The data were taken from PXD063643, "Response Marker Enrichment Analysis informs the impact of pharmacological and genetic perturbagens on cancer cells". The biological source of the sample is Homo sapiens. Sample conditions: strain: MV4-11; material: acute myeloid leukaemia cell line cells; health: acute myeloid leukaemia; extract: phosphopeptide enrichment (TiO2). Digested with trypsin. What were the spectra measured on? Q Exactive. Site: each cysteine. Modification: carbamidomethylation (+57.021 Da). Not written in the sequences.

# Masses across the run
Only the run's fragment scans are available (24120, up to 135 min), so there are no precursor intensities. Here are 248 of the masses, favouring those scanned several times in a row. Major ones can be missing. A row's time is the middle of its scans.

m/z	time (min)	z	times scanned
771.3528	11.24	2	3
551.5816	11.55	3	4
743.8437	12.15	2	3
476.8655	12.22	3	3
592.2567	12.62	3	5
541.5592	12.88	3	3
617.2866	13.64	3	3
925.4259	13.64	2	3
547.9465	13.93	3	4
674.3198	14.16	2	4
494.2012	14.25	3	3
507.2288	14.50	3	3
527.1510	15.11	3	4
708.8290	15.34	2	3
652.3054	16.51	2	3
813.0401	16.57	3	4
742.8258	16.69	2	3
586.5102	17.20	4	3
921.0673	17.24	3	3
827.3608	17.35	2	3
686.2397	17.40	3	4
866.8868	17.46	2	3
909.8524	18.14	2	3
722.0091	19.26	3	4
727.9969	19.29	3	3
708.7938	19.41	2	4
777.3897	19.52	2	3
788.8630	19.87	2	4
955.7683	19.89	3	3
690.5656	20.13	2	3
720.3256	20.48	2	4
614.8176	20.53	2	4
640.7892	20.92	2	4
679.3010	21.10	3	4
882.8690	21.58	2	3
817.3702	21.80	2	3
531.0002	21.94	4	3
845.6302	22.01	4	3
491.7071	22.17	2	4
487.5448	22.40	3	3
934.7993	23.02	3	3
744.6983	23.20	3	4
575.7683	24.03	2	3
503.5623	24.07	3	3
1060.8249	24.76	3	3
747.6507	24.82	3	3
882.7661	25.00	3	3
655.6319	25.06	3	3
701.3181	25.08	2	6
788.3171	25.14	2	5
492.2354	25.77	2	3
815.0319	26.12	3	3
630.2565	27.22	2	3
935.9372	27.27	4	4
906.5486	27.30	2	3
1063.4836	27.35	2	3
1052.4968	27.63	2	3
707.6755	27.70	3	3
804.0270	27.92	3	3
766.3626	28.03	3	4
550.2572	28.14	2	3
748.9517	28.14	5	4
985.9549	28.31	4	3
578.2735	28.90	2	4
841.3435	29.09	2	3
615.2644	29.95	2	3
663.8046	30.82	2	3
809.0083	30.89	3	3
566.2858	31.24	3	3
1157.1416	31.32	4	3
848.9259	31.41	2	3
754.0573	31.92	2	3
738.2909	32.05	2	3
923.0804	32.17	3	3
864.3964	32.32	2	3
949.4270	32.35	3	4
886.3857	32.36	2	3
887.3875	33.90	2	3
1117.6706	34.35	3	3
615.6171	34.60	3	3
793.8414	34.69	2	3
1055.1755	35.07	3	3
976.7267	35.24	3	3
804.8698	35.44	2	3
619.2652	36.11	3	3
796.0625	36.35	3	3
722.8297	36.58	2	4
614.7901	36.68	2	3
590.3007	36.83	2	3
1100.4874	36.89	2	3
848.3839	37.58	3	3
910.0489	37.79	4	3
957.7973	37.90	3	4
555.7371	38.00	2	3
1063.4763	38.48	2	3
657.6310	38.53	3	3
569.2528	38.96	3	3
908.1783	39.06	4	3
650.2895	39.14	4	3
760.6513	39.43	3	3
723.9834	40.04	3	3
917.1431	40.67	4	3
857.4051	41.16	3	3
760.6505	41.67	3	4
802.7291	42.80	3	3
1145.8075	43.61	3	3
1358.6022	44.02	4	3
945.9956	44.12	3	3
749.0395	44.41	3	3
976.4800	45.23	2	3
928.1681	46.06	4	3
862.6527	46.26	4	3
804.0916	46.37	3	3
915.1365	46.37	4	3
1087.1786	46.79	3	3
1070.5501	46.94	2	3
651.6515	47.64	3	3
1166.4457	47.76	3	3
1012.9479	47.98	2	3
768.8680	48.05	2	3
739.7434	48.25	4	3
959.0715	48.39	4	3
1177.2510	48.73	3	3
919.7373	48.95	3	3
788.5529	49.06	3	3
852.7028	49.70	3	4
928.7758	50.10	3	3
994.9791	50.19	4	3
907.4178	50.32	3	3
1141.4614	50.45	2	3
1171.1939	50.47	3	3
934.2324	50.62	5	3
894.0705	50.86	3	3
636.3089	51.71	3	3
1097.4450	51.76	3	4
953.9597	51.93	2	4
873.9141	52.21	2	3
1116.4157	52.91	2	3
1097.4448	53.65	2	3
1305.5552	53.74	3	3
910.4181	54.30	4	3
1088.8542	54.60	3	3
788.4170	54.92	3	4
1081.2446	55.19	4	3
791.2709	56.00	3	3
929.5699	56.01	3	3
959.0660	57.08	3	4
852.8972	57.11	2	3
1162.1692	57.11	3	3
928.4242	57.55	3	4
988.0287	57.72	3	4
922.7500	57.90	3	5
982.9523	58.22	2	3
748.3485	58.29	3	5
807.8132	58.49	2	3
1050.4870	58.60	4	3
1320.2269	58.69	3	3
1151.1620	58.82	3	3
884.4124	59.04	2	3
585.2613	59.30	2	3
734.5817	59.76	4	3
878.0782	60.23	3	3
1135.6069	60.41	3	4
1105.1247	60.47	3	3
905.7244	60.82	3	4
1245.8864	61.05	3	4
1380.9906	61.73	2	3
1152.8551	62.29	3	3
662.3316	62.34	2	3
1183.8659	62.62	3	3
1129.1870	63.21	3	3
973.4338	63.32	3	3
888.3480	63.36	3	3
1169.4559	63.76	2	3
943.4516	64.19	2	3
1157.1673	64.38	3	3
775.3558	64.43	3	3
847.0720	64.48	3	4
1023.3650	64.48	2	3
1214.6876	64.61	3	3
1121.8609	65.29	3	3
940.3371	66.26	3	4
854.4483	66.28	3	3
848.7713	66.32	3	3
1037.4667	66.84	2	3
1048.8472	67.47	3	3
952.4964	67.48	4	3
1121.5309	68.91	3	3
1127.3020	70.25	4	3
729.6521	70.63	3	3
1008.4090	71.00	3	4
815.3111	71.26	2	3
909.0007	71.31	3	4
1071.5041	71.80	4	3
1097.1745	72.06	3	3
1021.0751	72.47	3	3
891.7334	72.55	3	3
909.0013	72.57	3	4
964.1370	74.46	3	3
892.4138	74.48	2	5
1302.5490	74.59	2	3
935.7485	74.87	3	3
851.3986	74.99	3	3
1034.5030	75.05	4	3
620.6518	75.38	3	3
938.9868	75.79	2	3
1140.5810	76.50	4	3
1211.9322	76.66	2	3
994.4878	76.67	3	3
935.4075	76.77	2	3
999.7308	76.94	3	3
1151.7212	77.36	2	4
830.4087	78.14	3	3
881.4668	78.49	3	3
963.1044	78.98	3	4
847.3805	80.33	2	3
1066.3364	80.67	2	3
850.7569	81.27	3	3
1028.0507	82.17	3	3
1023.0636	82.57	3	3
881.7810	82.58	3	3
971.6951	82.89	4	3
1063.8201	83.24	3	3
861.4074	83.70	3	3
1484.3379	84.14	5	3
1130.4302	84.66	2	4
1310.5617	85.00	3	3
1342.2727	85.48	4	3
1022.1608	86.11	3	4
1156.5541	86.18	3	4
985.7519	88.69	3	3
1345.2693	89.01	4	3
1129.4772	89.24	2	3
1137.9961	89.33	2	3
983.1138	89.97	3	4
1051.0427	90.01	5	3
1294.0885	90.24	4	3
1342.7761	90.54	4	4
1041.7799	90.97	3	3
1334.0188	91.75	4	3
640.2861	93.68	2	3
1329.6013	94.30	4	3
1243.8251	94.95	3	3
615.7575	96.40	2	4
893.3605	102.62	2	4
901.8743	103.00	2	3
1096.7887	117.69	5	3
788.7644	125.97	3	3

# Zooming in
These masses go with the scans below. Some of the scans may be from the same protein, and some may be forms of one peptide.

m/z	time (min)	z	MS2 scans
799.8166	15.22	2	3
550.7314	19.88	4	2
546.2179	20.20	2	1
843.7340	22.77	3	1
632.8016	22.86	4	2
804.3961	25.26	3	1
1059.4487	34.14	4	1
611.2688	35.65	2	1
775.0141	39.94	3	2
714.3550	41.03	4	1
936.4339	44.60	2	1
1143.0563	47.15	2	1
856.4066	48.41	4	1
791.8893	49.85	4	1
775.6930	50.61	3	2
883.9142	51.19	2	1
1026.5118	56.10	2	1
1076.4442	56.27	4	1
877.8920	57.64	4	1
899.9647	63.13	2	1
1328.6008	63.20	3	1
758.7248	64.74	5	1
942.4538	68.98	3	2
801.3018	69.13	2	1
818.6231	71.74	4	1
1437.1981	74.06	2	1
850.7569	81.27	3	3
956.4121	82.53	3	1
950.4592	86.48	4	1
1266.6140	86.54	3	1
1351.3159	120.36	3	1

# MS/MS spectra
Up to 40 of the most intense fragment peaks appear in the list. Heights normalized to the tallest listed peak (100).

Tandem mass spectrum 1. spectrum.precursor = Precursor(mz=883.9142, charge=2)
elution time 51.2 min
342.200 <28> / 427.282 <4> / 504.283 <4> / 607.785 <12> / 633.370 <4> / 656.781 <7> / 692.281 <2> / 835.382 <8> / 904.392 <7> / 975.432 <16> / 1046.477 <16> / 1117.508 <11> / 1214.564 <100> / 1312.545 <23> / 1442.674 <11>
Peak assignments: y4 (504.283); y7 (835.382); y12 (1312.545); y12++ (656.781); b3 (342.200); y8-H3PO4 (904.392); y9-H3PO4 (975.432); y10-H3PO4 (1046.477); y11-H3PO4 (1117.508); y12-H3PO4 (1214.564); y12-H3PO4++ (607.785); y14-H3PO4 (1442.674)
Proposed peptide: LLDLPAAAS(+79.97)SEDIERS, 0.85 or LLDLPAAASS(+79.97)EDIERS, 0.10 or LLDLPAAASSEDIERS(+79.97), 0.05
The fragments leave the site open.

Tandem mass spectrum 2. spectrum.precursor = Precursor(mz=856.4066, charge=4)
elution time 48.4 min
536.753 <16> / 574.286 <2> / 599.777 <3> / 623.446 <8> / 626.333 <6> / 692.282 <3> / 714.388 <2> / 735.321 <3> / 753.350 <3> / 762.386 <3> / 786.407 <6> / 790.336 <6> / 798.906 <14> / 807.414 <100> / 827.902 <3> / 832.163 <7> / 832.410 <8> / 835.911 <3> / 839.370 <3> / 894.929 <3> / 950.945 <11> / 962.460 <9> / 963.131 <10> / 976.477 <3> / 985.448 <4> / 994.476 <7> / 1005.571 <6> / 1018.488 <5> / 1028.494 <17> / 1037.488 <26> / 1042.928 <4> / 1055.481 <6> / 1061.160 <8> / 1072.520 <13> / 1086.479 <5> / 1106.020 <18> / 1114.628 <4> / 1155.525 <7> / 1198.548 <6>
Peak assignments: y6 (790.336); y9 (1072.520); y9++ (536.753); y19++ (1086.479); y28+++ (1028.494); b7 (714.388); b11 (1114.628); b12++ (626.333); y9-NH3 (1055.481); y11-H3PO4 (1198.548); y11-H3PO4++ (599.777); y19-H3PO4++ (1037.488); y20-H3PO4++ (1106.020)
Proposed peptide: KNPVTSSTSVLHSSPLNVFMGS(+79.97)PGKEENENR, 0.55 or other, 0.45

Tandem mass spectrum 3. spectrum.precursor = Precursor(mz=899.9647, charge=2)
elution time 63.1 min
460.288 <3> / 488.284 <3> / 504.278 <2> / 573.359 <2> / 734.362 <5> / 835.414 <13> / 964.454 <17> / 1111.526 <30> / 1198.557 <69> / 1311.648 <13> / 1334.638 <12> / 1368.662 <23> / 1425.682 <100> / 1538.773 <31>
Peak assignments: y4 (504.278); y6 (734.362); y7 (835.414); y8 (964.454); y9 (1111.526); y10 (1198.557); y11 (1311.648); y12 (1368.662); y13 (1425.682); y14 (1538.773); b5 (488.284); a5 (460.288)
Proposed peptide: LFIGGLSFETTEESLR, 0.99

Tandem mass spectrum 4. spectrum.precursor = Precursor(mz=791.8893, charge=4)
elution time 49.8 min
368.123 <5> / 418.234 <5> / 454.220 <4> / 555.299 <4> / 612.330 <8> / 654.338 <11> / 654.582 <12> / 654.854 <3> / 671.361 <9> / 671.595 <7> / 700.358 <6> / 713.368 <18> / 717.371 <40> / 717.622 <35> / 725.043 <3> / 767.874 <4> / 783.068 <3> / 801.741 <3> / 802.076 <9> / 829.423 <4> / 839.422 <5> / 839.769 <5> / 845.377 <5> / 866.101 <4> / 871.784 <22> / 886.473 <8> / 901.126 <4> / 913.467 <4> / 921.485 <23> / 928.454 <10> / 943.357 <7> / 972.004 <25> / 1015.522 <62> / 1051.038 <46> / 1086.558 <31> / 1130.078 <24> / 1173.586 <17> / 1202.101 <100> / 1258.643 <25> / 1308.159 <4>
Peak assignments: y4 (418.234); y5 (555.299); y7 (713.368); y9 (928.454); y15++ (829.423); y17++ (921.485); y18++ (972.004); y19++ (1015.522); y20++ (1051.038); y21++ (1086.558); y22++ (1130.078); y23++ (1173.586); y24++ (1202.101); y24+++ (801.741); y25++ (1258.643); y25+++ (839.422); y26+++ (871.784); b3 (368.123); y24+++ 13C (802.076)
Proposed peptide: SLS(+79.97)PSPLGSSAASTALERPSFLSQTGHGVSR, 0.75 or S(+79.97)LSPSPLGSSAASTALERPSFLSQTGHGVSR, 0.10 or SLSPS(+79.97)PLGSSAASTALERPSFLSQTGHGVSR, 0.10
The fragments leave the site open.

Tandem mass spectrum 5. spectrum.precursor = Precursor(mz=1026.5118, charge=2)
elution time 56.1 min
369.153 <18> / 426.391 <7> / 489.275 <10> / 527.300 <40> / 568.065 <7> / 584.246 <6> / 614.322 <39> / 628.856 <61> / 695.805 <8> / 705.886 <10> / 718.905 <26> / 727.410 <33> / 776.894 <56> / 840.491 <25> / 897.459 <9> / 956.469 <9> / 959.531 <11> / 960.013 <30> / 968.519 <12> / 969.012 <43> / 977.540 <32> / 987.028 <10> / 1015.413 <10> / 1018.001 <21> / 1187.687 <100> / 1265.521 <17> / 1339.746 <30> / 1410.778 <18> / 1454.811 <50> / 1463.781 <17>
Peak assignments: y5 (527.300); y6 (614.322); y7 (727.410); y8 (840.491); y9 (977.540); y9++ (489.275); y11 (1187.687); y14++ (776.894); y9-H2O (959.531); y12-H3PO4++ (628.856); y14-H3PO4 (1454.811); prec-NH3++ (1018.001)
Proposed peptide: EAGELPTS(+79.97)PLHLLSPGTPR, 0.90

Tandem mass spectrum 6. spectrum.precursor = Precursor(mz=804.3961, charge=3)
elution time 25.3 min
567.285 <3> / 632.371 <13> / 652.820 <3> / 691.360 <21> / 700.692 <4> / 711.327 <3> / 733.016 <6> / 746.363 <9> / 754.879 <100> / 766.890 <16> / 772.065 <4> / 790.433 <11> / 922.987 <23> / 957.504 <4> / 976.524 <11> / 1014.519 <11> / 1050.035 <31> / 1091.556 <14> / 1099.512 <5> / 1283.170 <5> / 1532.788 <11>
Peak assignments: y6 (691.360); y7 (790.433); y9 (976.524); y10 (1091.556); y14 (1532.788); y14++ (766.890); y17++ (922.987); y20+++ (733.016); y18-H3PO4++ (957.504); y19-H3PO4++ (1014.519); y20-H3PO4++ (1050.035)
Proposed peptide: TIANS(+79.97)PSKPSEKDSVVSLESQK, 0.90

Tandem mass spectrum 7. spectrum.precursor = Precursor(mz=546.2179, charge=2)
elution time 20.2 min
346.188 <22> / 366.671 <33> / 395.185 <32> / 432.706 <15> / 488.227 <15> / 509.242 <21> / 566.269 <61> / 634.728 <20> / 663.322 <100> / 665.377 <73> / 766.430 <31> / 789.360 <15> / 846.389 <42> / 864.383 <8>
Peak assignments: y4 (346.188); y5 (509.242); y6 (566.269); y7 (663.322); y8-H3PO4++ (366.671); y9-H3PO4 (789.360); y9-H3PO4++ (395.185); y10-H3PO4 (846.389)
Proposed peptide: FGGS(+79.97)PGYGGGR, 0.99

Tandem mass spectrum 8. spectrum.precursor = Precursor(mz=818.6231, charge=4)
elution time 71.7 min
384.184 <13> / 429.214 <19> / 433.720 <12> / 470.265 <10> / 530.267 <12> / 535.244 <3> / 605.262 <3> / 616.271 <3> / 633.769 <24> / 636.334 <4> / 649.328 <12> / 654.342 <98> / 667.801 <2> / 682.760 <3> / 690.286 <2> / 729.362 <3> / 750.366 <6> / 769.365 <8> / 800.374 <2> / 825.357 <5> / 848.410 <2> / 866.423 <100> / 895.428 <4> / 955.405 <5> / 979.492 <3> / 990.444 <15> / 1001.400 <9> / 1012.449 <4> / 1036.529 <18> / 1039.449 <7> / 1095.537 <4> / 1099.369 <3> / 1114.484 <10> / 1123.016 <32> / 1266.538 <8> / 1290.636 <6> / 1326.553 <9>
Peak assignments: y4 (470.265); y6 (654.342); y7 (769.365); y8 (866.423); y8++ (433.720); y9 (979.492); y10 (1036.529); y20++ (1039.449); b4 (429.214); b5 (530.267); y6-H2O (636.334); y8-H2O (848.410); y13-H2O (1290.636); y20-H3PO4++ (990.444); y22-H2O++ (1114.484); y23-H3PO4++ (1123.016)
Proposed peptide: (+42.01)-AALMTP(+15.99)GTGAPPAPGDFS(+79.97)GEGSQGLPDPSPEPK, 0.40 or (+42.01)-AALM(+15.99)TPGTGAPPAPGDFSGEGS(+79.97)QGLPDPSPEPK, 0.15 or (+42.01)-AALMTPGTGAPPAP(+15.99)GDFS(+79.97)GEGSQGLPDPSPEPK, 0.10 or (+42.01)-AALM(+15.99)TPGTGAPPAPGDFS(+79.97)GEGSQGLPDPSPEPK, 0.10 or other, 0.25
The fragments leave the site open.

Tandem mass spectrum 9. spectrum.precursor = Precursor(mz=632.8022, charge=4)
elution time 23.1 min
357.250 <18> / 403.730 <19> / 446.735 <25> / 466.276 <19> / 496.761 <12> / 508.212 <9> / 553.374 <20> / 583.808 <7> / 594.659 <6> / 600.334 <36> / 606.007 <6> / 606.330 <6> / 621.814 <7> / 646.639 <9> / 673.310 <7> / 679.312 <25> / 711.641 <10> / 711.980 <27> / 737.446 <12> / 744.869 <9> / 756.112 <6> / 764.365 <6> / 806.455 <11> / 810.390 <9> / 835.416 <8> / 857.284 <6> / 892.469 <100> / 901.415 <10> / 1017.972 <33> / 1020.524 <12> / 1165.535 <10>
Peak assignments: -
Proposed peptide: not identified

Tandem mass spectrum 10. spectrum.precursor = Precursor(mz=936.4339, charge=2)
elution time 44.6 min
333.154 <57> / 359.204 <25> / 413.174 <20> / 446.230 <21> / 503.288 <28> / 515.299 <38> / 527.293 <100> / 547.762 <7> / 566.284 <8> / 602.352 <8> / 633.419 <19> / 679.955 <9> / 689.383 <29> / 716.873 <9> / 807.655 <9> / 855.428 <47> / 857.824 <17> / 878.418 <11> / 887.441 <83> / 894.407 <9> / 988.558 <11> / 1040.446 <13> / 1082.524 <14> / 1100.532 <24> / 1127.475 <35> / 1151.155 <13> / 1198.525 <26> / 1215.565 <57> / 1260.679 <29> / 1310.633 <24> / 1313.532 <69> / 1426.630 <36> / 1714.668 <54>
Peak assignments: y5 (503.288); y6 (602.352); y7 (689.383); y10 (988.558); y13 (1260.679); b14 (1426.630); prec-H3PO4++ (887.441)
Proposed peptide: S(+79.97)VSEESANSLVSVGVEAK, 0.70 or SVS(+79.97)EESANSLVSVGVEAK, 0.20 or other, 0.10
The fragments leave the site open.

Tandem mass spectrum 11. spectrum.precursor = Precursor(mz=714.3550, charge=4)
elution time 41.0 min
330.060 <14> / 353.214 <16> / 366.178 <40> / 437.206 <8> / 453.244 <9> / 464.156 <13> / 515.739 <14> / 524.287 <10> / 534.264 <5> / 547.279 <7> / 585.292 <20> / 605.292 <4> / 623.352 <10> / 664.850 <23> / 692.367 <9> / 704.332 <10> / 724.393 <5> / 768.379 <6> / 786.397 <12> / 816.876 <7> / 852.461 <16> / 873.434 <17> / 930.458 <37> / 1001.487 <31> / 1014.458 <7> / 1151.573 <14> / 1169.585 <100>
Peak assignments: y5 (547.279); y8 (786.397); y9 (873.434); y10 (930.458); y11 (1001.487); y13 (1169.585); y13++ (585.292); y18++ (816.876); b9 (724.393); y8-H2O (768.379); y13-H2O (1151.573); b4-H2O (353.214); int. PAGGAV (453.244); int. PGS(+79.97)AA (464.156)
Proposed peptide: LASVPAGGAVAVSAAPGS(+79.97)AAPAAGSAPAAAEEK, 0.50 or LASVPAGGAVAVS(+79.97)AAPGSAAPAAGSAPAAAEEK, 0.30 or LAS(+79.97)VPAGGAVAVSAAPGSAAPAAGSAPAAAEEK, 0.10
The fragments leave the site open.

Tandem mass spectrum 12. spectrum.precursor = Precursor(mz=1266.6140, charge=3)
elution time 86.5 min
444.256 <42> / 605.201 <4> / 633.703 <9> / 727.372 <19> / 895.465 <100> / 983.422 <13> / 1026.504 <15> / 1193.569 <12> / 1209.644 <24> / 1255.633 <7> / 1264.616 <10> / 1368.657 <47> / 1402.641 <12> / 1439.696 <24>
Peak assignments: y4 (444.256); y7 (727.372); y9 (895.465); y10 (1026.504); y14 (1368.657); y15 (1439.696); b9 (983.422); b11 (1193.569); int. PDS(+79.97)PQ (605.201)
Proposed peptide: APPLPDS(+79.97)PQPLASSPGPWGLEALAGGDLMPAPADPTAR, 0.55 or other, 0.45

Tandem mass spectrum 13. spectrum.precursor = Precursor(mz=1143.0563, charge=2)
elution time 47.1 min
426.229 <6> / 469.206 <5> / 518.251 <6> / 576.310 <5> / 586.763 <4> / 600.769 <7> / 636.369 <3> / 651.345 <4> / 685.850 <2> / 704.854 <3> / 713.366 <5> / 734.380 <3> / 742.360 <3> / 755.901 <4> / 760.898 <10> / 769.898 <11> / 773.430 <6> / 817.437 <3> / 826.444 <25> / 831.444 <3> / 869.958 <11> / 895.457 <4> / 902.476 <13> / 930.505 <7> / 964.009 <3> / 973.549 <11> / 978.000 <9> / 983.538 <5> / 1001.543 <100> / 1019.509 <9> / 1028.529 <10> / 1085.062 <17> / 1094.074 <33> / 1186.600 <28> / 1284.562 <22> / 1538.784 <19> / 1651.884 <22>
Peak assignments: y12 (1284.562); b4 (426.229); b6 (636.369); b7 (773.430); b8 (902.476); b9 (1001.543); y5-H2O (518.251); y8-H3PO4 (831.444); y12-H3PO4 (1186.600); b9-H2O (983.538); b14-H3PO4++ (713.366); b15-H3PO4 (1538.784); b15-H3PO4++ (769.898); b16-H3PO4 (1651.884); b16-H3PO4++ (826.444); b17-H3PO4++ (869.958); b19-H3PO4++ (978.000); b20-H3PO4++ (1028.529); a9 (973.549); prec-H3PO4++ (1094.074); int. PLHEV (576.310)
Proposed peptide: APEKPLHEVPSGNS(+79.97)LLSSETI, 0.65 or APEKPLHEVPS(+79.97)GNSLLSSETI, 0.30
The fragments leave the site open.

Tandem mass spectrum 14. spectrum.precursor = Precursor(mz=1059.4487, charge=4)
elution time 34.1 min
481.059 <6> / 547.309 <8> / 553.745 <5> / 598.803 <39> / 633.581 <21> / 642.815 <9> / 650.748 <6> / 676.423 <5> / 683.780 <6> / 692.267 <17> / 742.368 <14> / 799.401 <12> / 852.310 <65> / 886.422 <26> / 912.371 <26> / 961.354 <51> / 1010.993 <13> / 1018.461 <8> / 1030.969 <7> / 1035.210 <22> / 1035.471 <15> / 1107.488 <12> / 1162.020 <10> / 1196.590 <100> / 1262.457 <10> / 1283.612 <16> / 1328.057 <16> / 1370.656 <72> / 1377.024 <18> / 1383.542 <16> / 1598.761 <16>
Peak assignments: y5 (547.309); y7 (799.401); y8 (886.422); y11 (1196.590); y11++ (598.803); y12 (1283.612); y13 (1370.656); y14++ (742.368); y15 (1598.761); b11++ (650.748); b17++ (961.354); b23++ (1262.457); b8-H3PO4 (852.310); b12-H3PO4 (1383.542); b12-H3PO4++ (692.267); b17-H3PO4++ (912.371)
Proposed peptide: NTADHDES(+79.97)PPRT(+79.97)PTGNAPSSESDIDISSPNVSHDESIAK, 0.60 or NT(+79.97)ADHDESPPRT(+79.97)PTGNAPSSESDIDISSPNVSHDESIAK, 0.20 or NTADHDES(+79.97)PPRTPT(+79.97)GNAPSSESDIDISSPNVSHDESIAK, 0.05 or other, 0.15
The fragments leave the site open.

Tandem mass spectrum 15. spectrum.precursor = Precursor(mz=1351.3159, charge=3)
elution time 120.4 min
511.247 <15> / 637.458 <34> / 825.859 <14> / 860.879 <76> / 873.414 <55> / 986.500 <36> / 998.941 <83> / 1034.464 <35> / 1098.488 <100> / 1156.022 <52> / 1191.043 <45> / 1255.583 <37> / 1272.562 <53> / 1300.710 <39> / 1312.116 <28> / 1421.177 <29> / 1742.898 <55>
Peak assignments: y4 (511.247); y7 (873.414); y8 (986.500); y15 (1742.898); b11 (1272.562); b15++ (860.879); b17++ (998.941); b18++ (1034.464); b21++ (1191.043)
Proposed peptide: PEEVHHGEEEVETFAFQ(+0.98)AEIAQLMSLIINTFYSNK, 0.55 or PEEVHHGEEEVETFAFQAEIAQLMSLIINTFYSNK isolated at M+1, 0.25 or other, 0.20
Deamidation and a 13C precursor both add about 1 Da.

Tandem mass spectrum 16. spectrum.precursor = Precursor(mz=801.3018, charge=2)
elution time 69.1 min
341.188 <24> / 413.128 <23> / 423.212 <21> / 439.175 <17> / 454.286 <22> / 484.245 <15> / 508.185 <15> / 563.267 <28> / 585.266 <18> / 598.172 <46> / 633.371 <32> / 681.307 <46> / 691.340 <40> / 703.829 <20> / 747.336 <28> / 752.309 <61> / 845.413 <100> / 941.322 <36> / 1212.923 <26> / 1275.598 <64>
Peak assignments: -
Proposed peptide: unassigned

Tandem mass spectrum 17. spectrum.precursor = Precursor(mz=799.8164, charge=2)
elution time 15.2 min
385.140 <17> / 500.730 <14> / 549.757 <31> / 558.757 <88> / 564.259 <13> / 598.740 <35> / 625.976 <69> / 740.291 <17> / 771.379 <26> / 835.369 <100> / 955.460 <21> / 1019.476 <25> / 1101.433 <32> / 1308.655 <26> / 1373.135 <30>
Peak assignments: y4 (564.259); y7 (835.369); y10++ (598.740); y7-CH4SO (771.379); y10-H3PO4++ (549.757); b4-H2O (385.140)
Proposed peptide: NSNSPPS(+79.97)PSSM(+15.99)NQR, 0.45 or NSNS(+79.97)PPSPSSM(+15.99)NQR, 0.15 or other, 0.40
The fragments leave the site open.

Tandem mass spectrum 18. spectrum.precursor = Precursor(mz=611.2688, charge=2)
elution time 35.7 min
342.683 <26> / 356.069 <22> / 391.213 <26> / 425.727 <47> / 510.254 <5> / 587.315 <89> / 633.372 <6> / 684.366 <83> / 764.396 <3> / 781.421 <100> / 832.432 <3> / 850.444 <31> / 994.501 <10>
Peak assignments: y5 (587.315); y6 (684.366); y6++ (342.683); y7 (781.421); y7++ (391.213); y7-NH3 (764.396); y8-H3PO4 (850.444); y8-H3PO4++ (425.727); int. PPEVS (510.254)
Proposed peptide: SWS(+79.97)PPPEVSR, 0.90

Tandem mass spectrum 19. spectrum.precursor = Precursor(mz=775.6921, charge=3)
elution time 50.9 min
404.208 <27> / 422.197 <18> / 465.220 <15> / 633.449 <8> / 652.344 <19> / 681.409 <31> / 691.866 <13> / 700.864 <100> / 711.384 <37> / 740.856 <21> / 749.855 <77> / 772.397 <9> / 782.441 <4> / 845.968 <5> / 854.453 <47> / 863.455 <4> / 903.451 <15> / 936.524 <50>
Peak assignments: y6 (681.409); y9 (936.524); y15++ (749.855); y18++ (903.451); y14-H3PO4++ (652.344); y15-H3PO4++ (700.864); y15-H2O++ (740.856); y18-H3PO4++ (854.453)
Proposed peptide: SS(+79.97)PPAPPLPPGSGS(+79.97)PGTPQALPR, 0.60 or S(+79.97)SPPAPPLPPGSGS(+79.97)PGTPQALPR, 0.15 or SS(+79.97)PPAPPLPPGS(+79.97)GSPGTPQALPR, 0.10 or other, 0.15
The fragments leave the site open.

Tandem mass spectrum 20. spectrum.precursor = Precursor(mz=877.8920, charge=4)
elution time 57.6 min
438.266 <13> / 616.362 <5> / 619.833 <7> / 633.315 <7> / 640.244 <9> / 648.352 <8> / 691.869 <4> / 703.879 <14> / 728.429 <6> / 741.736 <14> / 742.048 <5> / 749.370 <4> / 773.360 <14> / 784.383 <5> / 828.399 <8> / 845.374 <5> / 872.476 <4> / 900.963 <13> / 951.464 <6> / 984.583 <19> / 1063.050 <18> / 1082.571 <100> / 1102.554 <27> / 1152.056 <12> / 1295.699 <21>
Peak assignments: -
Proposed peptide: none found

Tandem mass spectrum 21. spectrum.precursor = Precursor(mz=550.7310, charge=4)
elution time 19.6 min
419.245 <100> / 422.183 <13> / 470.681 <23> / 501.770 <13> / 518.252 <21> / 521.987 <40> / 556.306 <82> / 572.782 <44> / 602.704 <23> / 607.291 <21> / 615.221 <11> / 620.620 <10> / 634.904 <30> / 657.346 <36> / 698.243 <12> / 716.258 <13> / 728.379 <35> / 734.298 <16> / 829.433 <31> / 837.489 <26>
Peak assignments: y3 (419.245); y4 (556.306); y5 (657.346); y6 (728.379); y7 (829.433); y10++ (572.782); y11-H3PO4++ (607.291); b7-H2O (734.298)
Proposed peptide: ENHGQADHS(+79.97)PSMTATHFPR, 0.85 or other, 0.15

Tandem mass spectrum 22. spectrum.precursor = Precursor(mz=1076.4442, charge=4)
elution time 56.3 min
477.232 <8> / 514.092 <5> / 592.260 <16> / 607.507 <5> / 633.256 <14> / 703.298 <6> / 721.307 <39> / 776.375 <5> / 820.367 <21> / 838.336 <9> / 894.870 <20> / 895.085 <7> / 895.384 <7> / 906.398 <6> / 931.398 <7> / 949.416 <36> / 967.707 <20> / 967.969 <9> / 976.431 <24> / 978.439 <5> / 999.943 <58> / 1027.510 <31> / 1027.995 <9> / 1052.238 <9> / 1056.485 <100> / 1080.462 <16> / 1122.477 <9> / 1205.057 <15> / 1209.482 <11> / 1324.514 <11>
Peak assignments: y4 (477.232); y5 (592.260); y6 (721.307); y7 (820.367); y8 (949.416); y20++ (1209.482); b16++ (838.336); b17++ (894.870); b19++ (999.943); b20++ (1056.485); b23++ (1205.057); y6-H2O (703.298); y8-H2O (931.398)
Proposed peptide: (+42.01)-AGEGDQQDAAHNMGNHLPLLPAES(+79.97)EEEDEM(+15.99)EVEDQDSK, 0.70 or (+42.01)-AGEGDQQDAAHNM(+15.99)GNHLPLLPAES(+79.97)EEEDEMEVEDQDSK, 0.15 or other, 0.15
The fragments leave the site open.

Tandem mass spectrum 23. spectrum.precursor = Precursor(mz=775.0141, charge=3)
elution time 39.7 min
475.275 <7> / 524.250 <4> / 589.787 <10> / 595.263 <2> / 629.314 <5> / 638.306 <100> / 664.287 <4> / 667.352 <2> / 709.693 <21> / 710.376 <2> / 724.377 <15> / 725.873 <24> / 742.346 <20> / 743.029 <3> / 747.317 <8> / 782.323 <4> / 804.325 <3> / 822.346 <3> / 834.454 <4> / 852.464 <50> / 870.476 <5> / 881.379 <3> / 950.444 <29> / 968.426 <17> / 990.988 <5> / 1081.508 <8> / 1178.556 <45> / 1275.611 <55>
Peak assignments: y6 (782.323); y7 (881.379); y8 (968.426); y9 (1081.508); y10 (1178.556); y10++ (589.787); y11 (1275.611); y11++ (638.306); b5 (595.263); b6-H3PO4 (664.287); b8-H3PO4 (822.346); b9-H3PO4 (950.444); b10-H3PO4++ (524.250); b12-H3PO4++ (629.314); prec-H3PO4+++ (742.346)
Proposed peptide: RLS(+79.97)SAS(+79.97)TGKPPLSVEDDFEK, 0.40 or RLSS(+79.97)AS(+79.97)TGKPPLSVEDDFEK, 0.30 or RLS(+79.97)SAST(+79.97)GKPPLSVEDDFEK, 0.10 or RLSS(+79.97)AST(+79.97)GKPPLSVEDDFEK, 0.05 or other, 0.15
The fragments leave the site open.

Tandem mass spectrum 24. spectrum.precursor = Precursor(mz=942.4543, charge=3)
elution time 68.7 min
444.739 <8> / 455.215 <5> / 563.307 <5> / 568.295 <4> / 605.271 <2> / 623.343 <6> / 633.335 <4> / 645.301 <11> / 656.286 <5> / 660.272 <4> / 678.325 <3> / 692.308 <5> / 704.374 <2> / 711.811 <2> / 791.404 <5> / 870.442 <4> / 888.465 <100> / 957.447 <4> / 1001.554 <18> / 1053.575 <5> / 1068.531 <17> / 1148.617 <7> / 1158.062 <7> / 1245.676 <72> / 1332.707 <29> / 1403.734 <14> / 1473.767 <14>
Peak assignments: y5 (563.307); y6 (678.325); y7 (791.404); y8 (888.465); y8++ (444.739); y9 (1001.554); y10 (1148.617); y11 (1245.676); y11++ (623.343); y12 (1332.707); y13 (1403.734); b6 (605.271); b7 (692.308); y8-H2O (870.442); b10-H3PO4 (957.447); int. PLDE (455.215); int. PLDEL (568.295); int. PVS(+79.97)PAQ (660.272)
Proposed peptide: VSTTTDSPVS(+79.97)PAQAASPFIPLDELSSK, 0.85 or other, 0.15

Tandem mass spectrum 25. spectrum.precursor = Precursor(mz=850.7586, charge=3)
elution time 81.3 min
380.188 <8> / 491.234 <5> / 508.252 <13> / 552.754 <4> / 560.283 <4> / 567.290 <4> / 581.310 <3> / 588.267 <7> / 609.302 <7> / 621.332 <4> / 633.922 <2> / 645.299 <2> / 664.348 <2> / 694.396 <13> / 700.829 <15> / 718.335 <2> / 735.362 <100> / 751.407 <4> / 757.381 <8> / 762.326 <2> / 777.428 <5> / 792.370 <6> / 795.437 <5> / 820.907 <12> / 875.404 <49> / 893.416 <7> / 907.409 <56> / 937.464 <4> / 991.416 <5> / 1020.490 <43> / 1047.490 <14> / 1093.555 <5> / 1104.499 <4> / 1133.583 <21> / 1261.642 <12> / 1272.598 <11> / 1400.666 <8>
Peak assignments: y7 (937.464); y9 (1133.583); y9++ (567.290); b6 (645.299); b14++ (757.381)
Proposed peptide: TLSDVEDQKELASPVS(+79.97)PELRQK isolated at M+1, 0.35 or other, 0.65

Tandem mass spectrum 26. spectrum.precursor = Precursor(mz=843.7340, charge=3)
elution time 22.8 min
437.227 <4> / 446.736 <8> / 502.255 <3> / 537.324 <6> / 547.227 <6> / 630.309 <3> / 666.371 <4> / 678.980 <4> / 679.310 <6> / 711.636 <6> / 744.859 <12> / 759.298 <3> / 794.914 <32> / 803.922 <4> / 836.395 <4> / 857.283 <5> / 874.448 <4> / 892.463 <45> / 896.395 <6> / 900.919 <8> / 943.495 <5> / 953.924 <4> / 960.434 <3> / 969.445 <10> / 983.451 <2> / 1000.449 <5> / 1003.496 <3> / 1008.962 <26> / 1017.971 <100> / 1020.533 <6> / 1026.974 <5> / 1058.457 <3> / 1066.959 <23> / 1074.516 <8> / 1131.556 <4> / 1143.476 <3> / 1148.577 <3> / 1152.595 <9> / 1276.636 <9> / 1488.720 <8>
Peak assignments: -
Proposed peptide: no reliable match

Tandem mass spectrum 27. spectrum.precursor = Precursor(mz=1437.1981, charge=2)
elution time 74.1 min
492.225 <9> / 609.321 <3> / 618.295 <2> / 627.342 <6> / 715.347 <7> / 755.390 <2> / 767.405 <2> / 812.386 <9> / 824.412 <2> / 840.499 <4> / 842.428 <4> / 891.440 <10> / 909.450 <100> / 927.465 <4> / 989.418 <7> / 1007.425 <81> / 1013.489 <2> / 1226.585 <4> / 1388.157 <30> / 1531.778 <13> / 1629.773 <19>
Peak assignments: y9 (1007.425); y15 (1629.773); b6 (627.342); b7 (755.390); b8 (842.428); y6-H3PO4 (618.295); y7-H3PO4 (715.347); y8-H3PO4 (812.386); y9-H3PO4 (909.450); y9-H2O (989.418); y15-H3PO4 (1531.778); b6-H2O (609.321); b8-H2O (824.412); b12-H2O (1226.585)
Proposed peptide: EAEALLQSMGLTPESPIVPPPMS(+79.97)PSSK, 0.60 or EAEALLQSMGLTPESPIVPPPMSPSS(+79.97)K, 0.15 or EAEALLQSMGLTPESPIVPPPMSPS(+79.97)SK, 0.15
The fragments leave the site open.

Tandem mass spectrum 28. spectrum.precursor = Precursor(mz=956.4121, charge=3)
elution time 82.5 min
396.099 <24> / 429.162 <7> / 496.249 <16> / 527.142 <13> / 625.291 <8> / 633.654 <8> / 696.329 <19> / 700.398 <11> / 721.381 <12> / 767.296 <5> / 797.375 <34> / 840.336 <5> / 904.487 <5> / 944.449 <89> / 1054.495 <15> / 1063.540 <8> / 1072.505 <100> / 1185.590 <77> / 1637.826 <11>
Peak assignments: y4 (496.249); y5 (625.291); y6 (696.329); y7 (797.375); y8 (944.449); y9 (1072.505); y10 (1185.590); b3 (396.099); y9-H2O (1054.495)
Proposed peptide: S(+79.97)PMM(+15.99)PENAENEGDALLQFTAEFSSR, 0.60 or S(+79.97)PM(+15.99)MPENAENEGDALLQFTAEFSSR, 0.25 or other, 0.15
The fragments leave the site open.

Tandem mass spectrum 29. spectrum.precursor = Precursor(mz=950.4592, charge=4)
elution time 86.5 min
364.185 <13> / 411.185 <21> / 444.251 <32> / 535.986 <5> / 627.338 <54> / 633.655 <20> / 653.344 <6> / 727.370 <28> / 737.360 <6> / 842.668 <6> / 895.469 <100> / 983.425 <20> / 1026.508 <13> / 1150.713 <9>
Peak assignments: y4 (444.251); y7 (727.370); y7++ (364.185); y9 (895.469); y10 (1026.508); b9 (983.425)
Proposed peptide: APPLPDS(+79.97)PQPLASSPGPWGLEALAGGDLMPAPADPTAR isolated at M+1, 0.50 or APPLPDSPQPLASS(+79.97)PGPWGLEALAGGDLMPAPADPTAR isolated at M+1, 0.05 or other, 0.45
The fragments leave the site open.

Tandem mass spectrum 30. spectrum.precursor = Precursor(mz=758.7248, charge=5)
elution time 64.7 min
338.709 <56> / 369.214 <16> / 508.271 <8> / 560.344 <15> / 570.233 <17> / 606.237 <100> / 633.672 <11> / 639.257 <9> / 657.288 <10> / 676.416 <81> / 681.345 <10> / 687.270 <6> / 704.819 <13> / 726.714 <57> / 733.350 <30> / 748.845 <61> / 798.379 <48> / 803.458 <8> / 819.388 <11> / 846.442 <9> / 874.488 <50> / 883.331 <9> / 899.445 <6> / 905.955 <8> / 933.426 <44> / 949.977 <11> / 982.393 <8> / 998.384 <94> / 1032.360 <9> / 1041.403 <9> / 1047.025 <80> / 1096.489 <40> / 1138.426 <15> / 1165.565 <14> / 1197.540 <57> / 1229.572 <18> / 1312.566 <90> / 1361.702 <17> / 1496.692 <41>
Peak assignments: y6 (819.388); y7 (933.426); y8 (1096.489); y9 (1197.540); y10 (1312.566); y12 (1496.692); y12++ (748.845); y13++ (798.379); b5 (606.237); b12++ (687.270); b18++ (1041.403); y11-NH3++ (704.819); b5-H3PO4 (508.271)
Proposed peptide: GRS(+79.97)PQPPAEEDEDDFDDTLVAIDTYNCDLHFK, 0.90

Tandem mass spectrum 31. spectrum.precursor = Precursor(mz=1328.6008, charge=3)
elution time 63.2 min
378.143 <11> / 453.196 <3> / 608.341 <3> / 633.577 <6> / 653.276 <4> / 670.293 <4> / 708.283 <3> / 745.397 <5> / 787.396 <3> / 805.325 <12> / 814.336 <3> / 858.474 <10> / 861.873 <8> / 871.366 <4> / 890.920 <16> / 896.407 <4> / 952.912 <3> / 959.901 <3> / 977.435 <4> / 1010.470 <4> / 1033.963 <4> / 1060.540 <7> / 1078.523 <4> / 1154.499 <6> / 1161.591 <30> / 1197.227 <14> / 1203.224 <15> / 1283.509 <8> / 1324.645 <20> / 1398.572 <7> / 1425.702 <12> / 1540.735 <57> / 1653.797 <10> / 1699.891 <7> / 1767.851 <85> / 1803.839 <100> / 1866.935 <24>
Peak assignments: y5 (608.341); y6 (745.397); y7 (858.474); y9 (1060.540); y10 (1161.591); y11 (1324.645); y12 (1425.702); y13 (1540.735); y14 (1653.797); y15 (1767.851); y16 (1866.935); y31++ (1803.839); b3 (378.143); b18-H3PO4++ (1010.470); int. PPEE (453.196); int. PPEEEA (653.276)
Proposed peptide: S(+79.97)PLPPEEEAKDEEEDQTLVNLDTYTSDLHFQVSK, 0.90

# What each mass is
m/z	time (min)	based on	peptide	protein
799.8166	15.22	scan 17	NSNSPPS(+79.97)PSSM(+15.99)NQR (only a guess)	IRF2BP2, if the peptide is right
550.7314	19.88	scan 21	ENHGQADHS(+79.97)PSMTATHFPR	SH3BP1 (or a close relative)
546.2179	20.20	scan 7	FGGS(+79.97)PGYGGGR	HNRNPA2B1
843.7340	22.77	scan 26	unknown	-
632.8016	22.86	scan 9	unknown	-
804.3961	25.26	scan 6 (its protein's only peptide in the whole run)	TIANS(+79.97)PSKPSEKDSVVSLESQK	SRFBP1 (rests on one peptide)
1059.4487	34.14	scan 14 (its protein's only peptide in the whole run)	NTADHDES(+79.97)PPRT(+79.97)PTGNAPSSESDIDISSPNVSHDESIAK (site uncertain)	KAT7 (rests on one peptide)
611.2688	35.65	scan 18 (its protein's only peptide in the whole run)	SWS(+79.97)PPPEVSR	ACSS2 (rests on one peptide)
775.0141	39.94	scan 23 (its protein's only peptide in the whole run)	RLS(+79.97)SAS(+79.97)TGKPPLSVEDDFEK (site uncertain)	ZC3H11A (or a close relative) (rests on one peptide)
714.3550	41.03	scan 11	LASVPAGGAVAVSAAPGS(+79.97)AAPAAGSAPAAAEEK (site uncertain)	RPLP2
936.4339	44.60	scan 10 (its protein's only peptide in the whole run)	S(+79.97)VSEESANSLVSVGVEAK (site uncertain)	KMT2C (rests on one peptide)
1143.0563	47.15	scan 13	APEKPLHEVPSGNS(+79.97)LLSSETI (site uncertain)	SH3KBP1
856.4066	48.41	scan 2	KNPVTSSTSVLHSSPLNVFMGS(+79.97)PGKEENENR (uncertain)	NEDD1, if the peptide is right
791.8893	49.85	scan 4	SLS(+79.97)PSPLGSSAASTALERPSFLSQTGHGVSR (site uncertain)	FCHO1
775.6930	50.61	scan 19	SS(+79.97)PPAPPLPPGSGS(+79.97)PGTPQALPR (site uncertain)	SH3BP1
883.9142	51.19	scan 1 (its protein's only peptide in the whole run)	LLDLPAAAS(+79.97)SEDIERS (site uncertain)	GAL (rests on one peptide)
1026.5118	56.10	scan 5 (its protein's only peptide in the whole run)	EAGELPTS(+79.97)PLHLLSPGTPR	L3MBTL2 (rests on one peptide)
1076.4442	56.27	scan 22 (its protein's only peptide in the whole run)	(+42.01)-AGEGDQQDAAHNMGNHLPLLPAES(+79.97)EEEDEM(+15.99)EVEDQDSK (site uncertain)	CRBN (rests on one peptide)
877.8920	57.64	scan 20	unknown	-
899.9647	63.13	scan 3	LFIGGLSFETTEESLR	HNRNPA2B1
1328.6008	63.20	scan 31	S(+79.97)PLPPEEEAKDEEEDQTLVNLDTYTSDLHFQVSK	HNRNPUL2
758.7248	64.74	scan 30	GRS(+79.97)PQPPAEEDEDDFDDTLVAIDTYNCDLHFK	HNRNPUL1
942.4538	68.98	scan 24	VSTTTDSPVS(+79.97)PAQAASPFIPLDELSSK	PABIR1
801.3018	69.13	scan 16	unknown	-
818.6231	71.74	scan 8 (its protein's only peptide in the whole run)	(+42.01)-AALMTP(+15.99)GTGAPPAPGDFS(+79.97)GEGSQGLPDPSPEPK (only a guess)	TYMP, if the peptide is right (rests on one peptide)
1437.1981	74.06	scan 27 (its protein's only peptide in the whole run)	EAEALLQSMGLTPESPIVPPPMS(+79.97)PSSK (site uncertain)	DYNC1I2 (rests on one peptide)
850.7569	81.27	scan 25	TLSDVEDQKELASPVS(+79.97)PELRQK isolated at M+1 (only a guess)	UBR4, if the peptide is right
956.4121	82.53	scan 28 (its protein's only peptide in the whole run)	S(+79.97)PMM(+15.99)PENAENEGDALLQFTAEFSSR (site uncertain)	FAF1 (rests on one peptide)
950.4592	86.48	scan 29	APPLPDS(+79.97)PQPLASSPGPWGLEALAGGDLMPAPADPTAR isolated at M+1 (uncertain)	FCHO1, if the peptide is right
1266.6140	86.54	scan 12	APPLPDS(+79.97)PQPLASSPGPWGLEALAGGDLMPAPADPTAR (uncertain)	FCHO1, if the peptide is right
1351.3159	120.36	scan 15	PEEVHHGEEEVETFAFQ(+0.98)AEIAQLMSLIINTFYSNK (uncertain)	HSP90AB1, if the peptide is right

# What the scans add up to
- Scans 3 and 7: 2 peptides of Heterogeneous nuclear ribonucleoproteins A2/B1 (HNRNPA2B1, P22626). These scans cover residues 23-38 and 256-266 of its 353 residues.
- Scans 19 and 21: 2 peptides of SH3 domain-binding protein 1 (SH3BP1, Q9Y3L3). These scans cover residues 254-272 and 585-607 of its 701 residues. 1 of the peptides could also come from a close relative.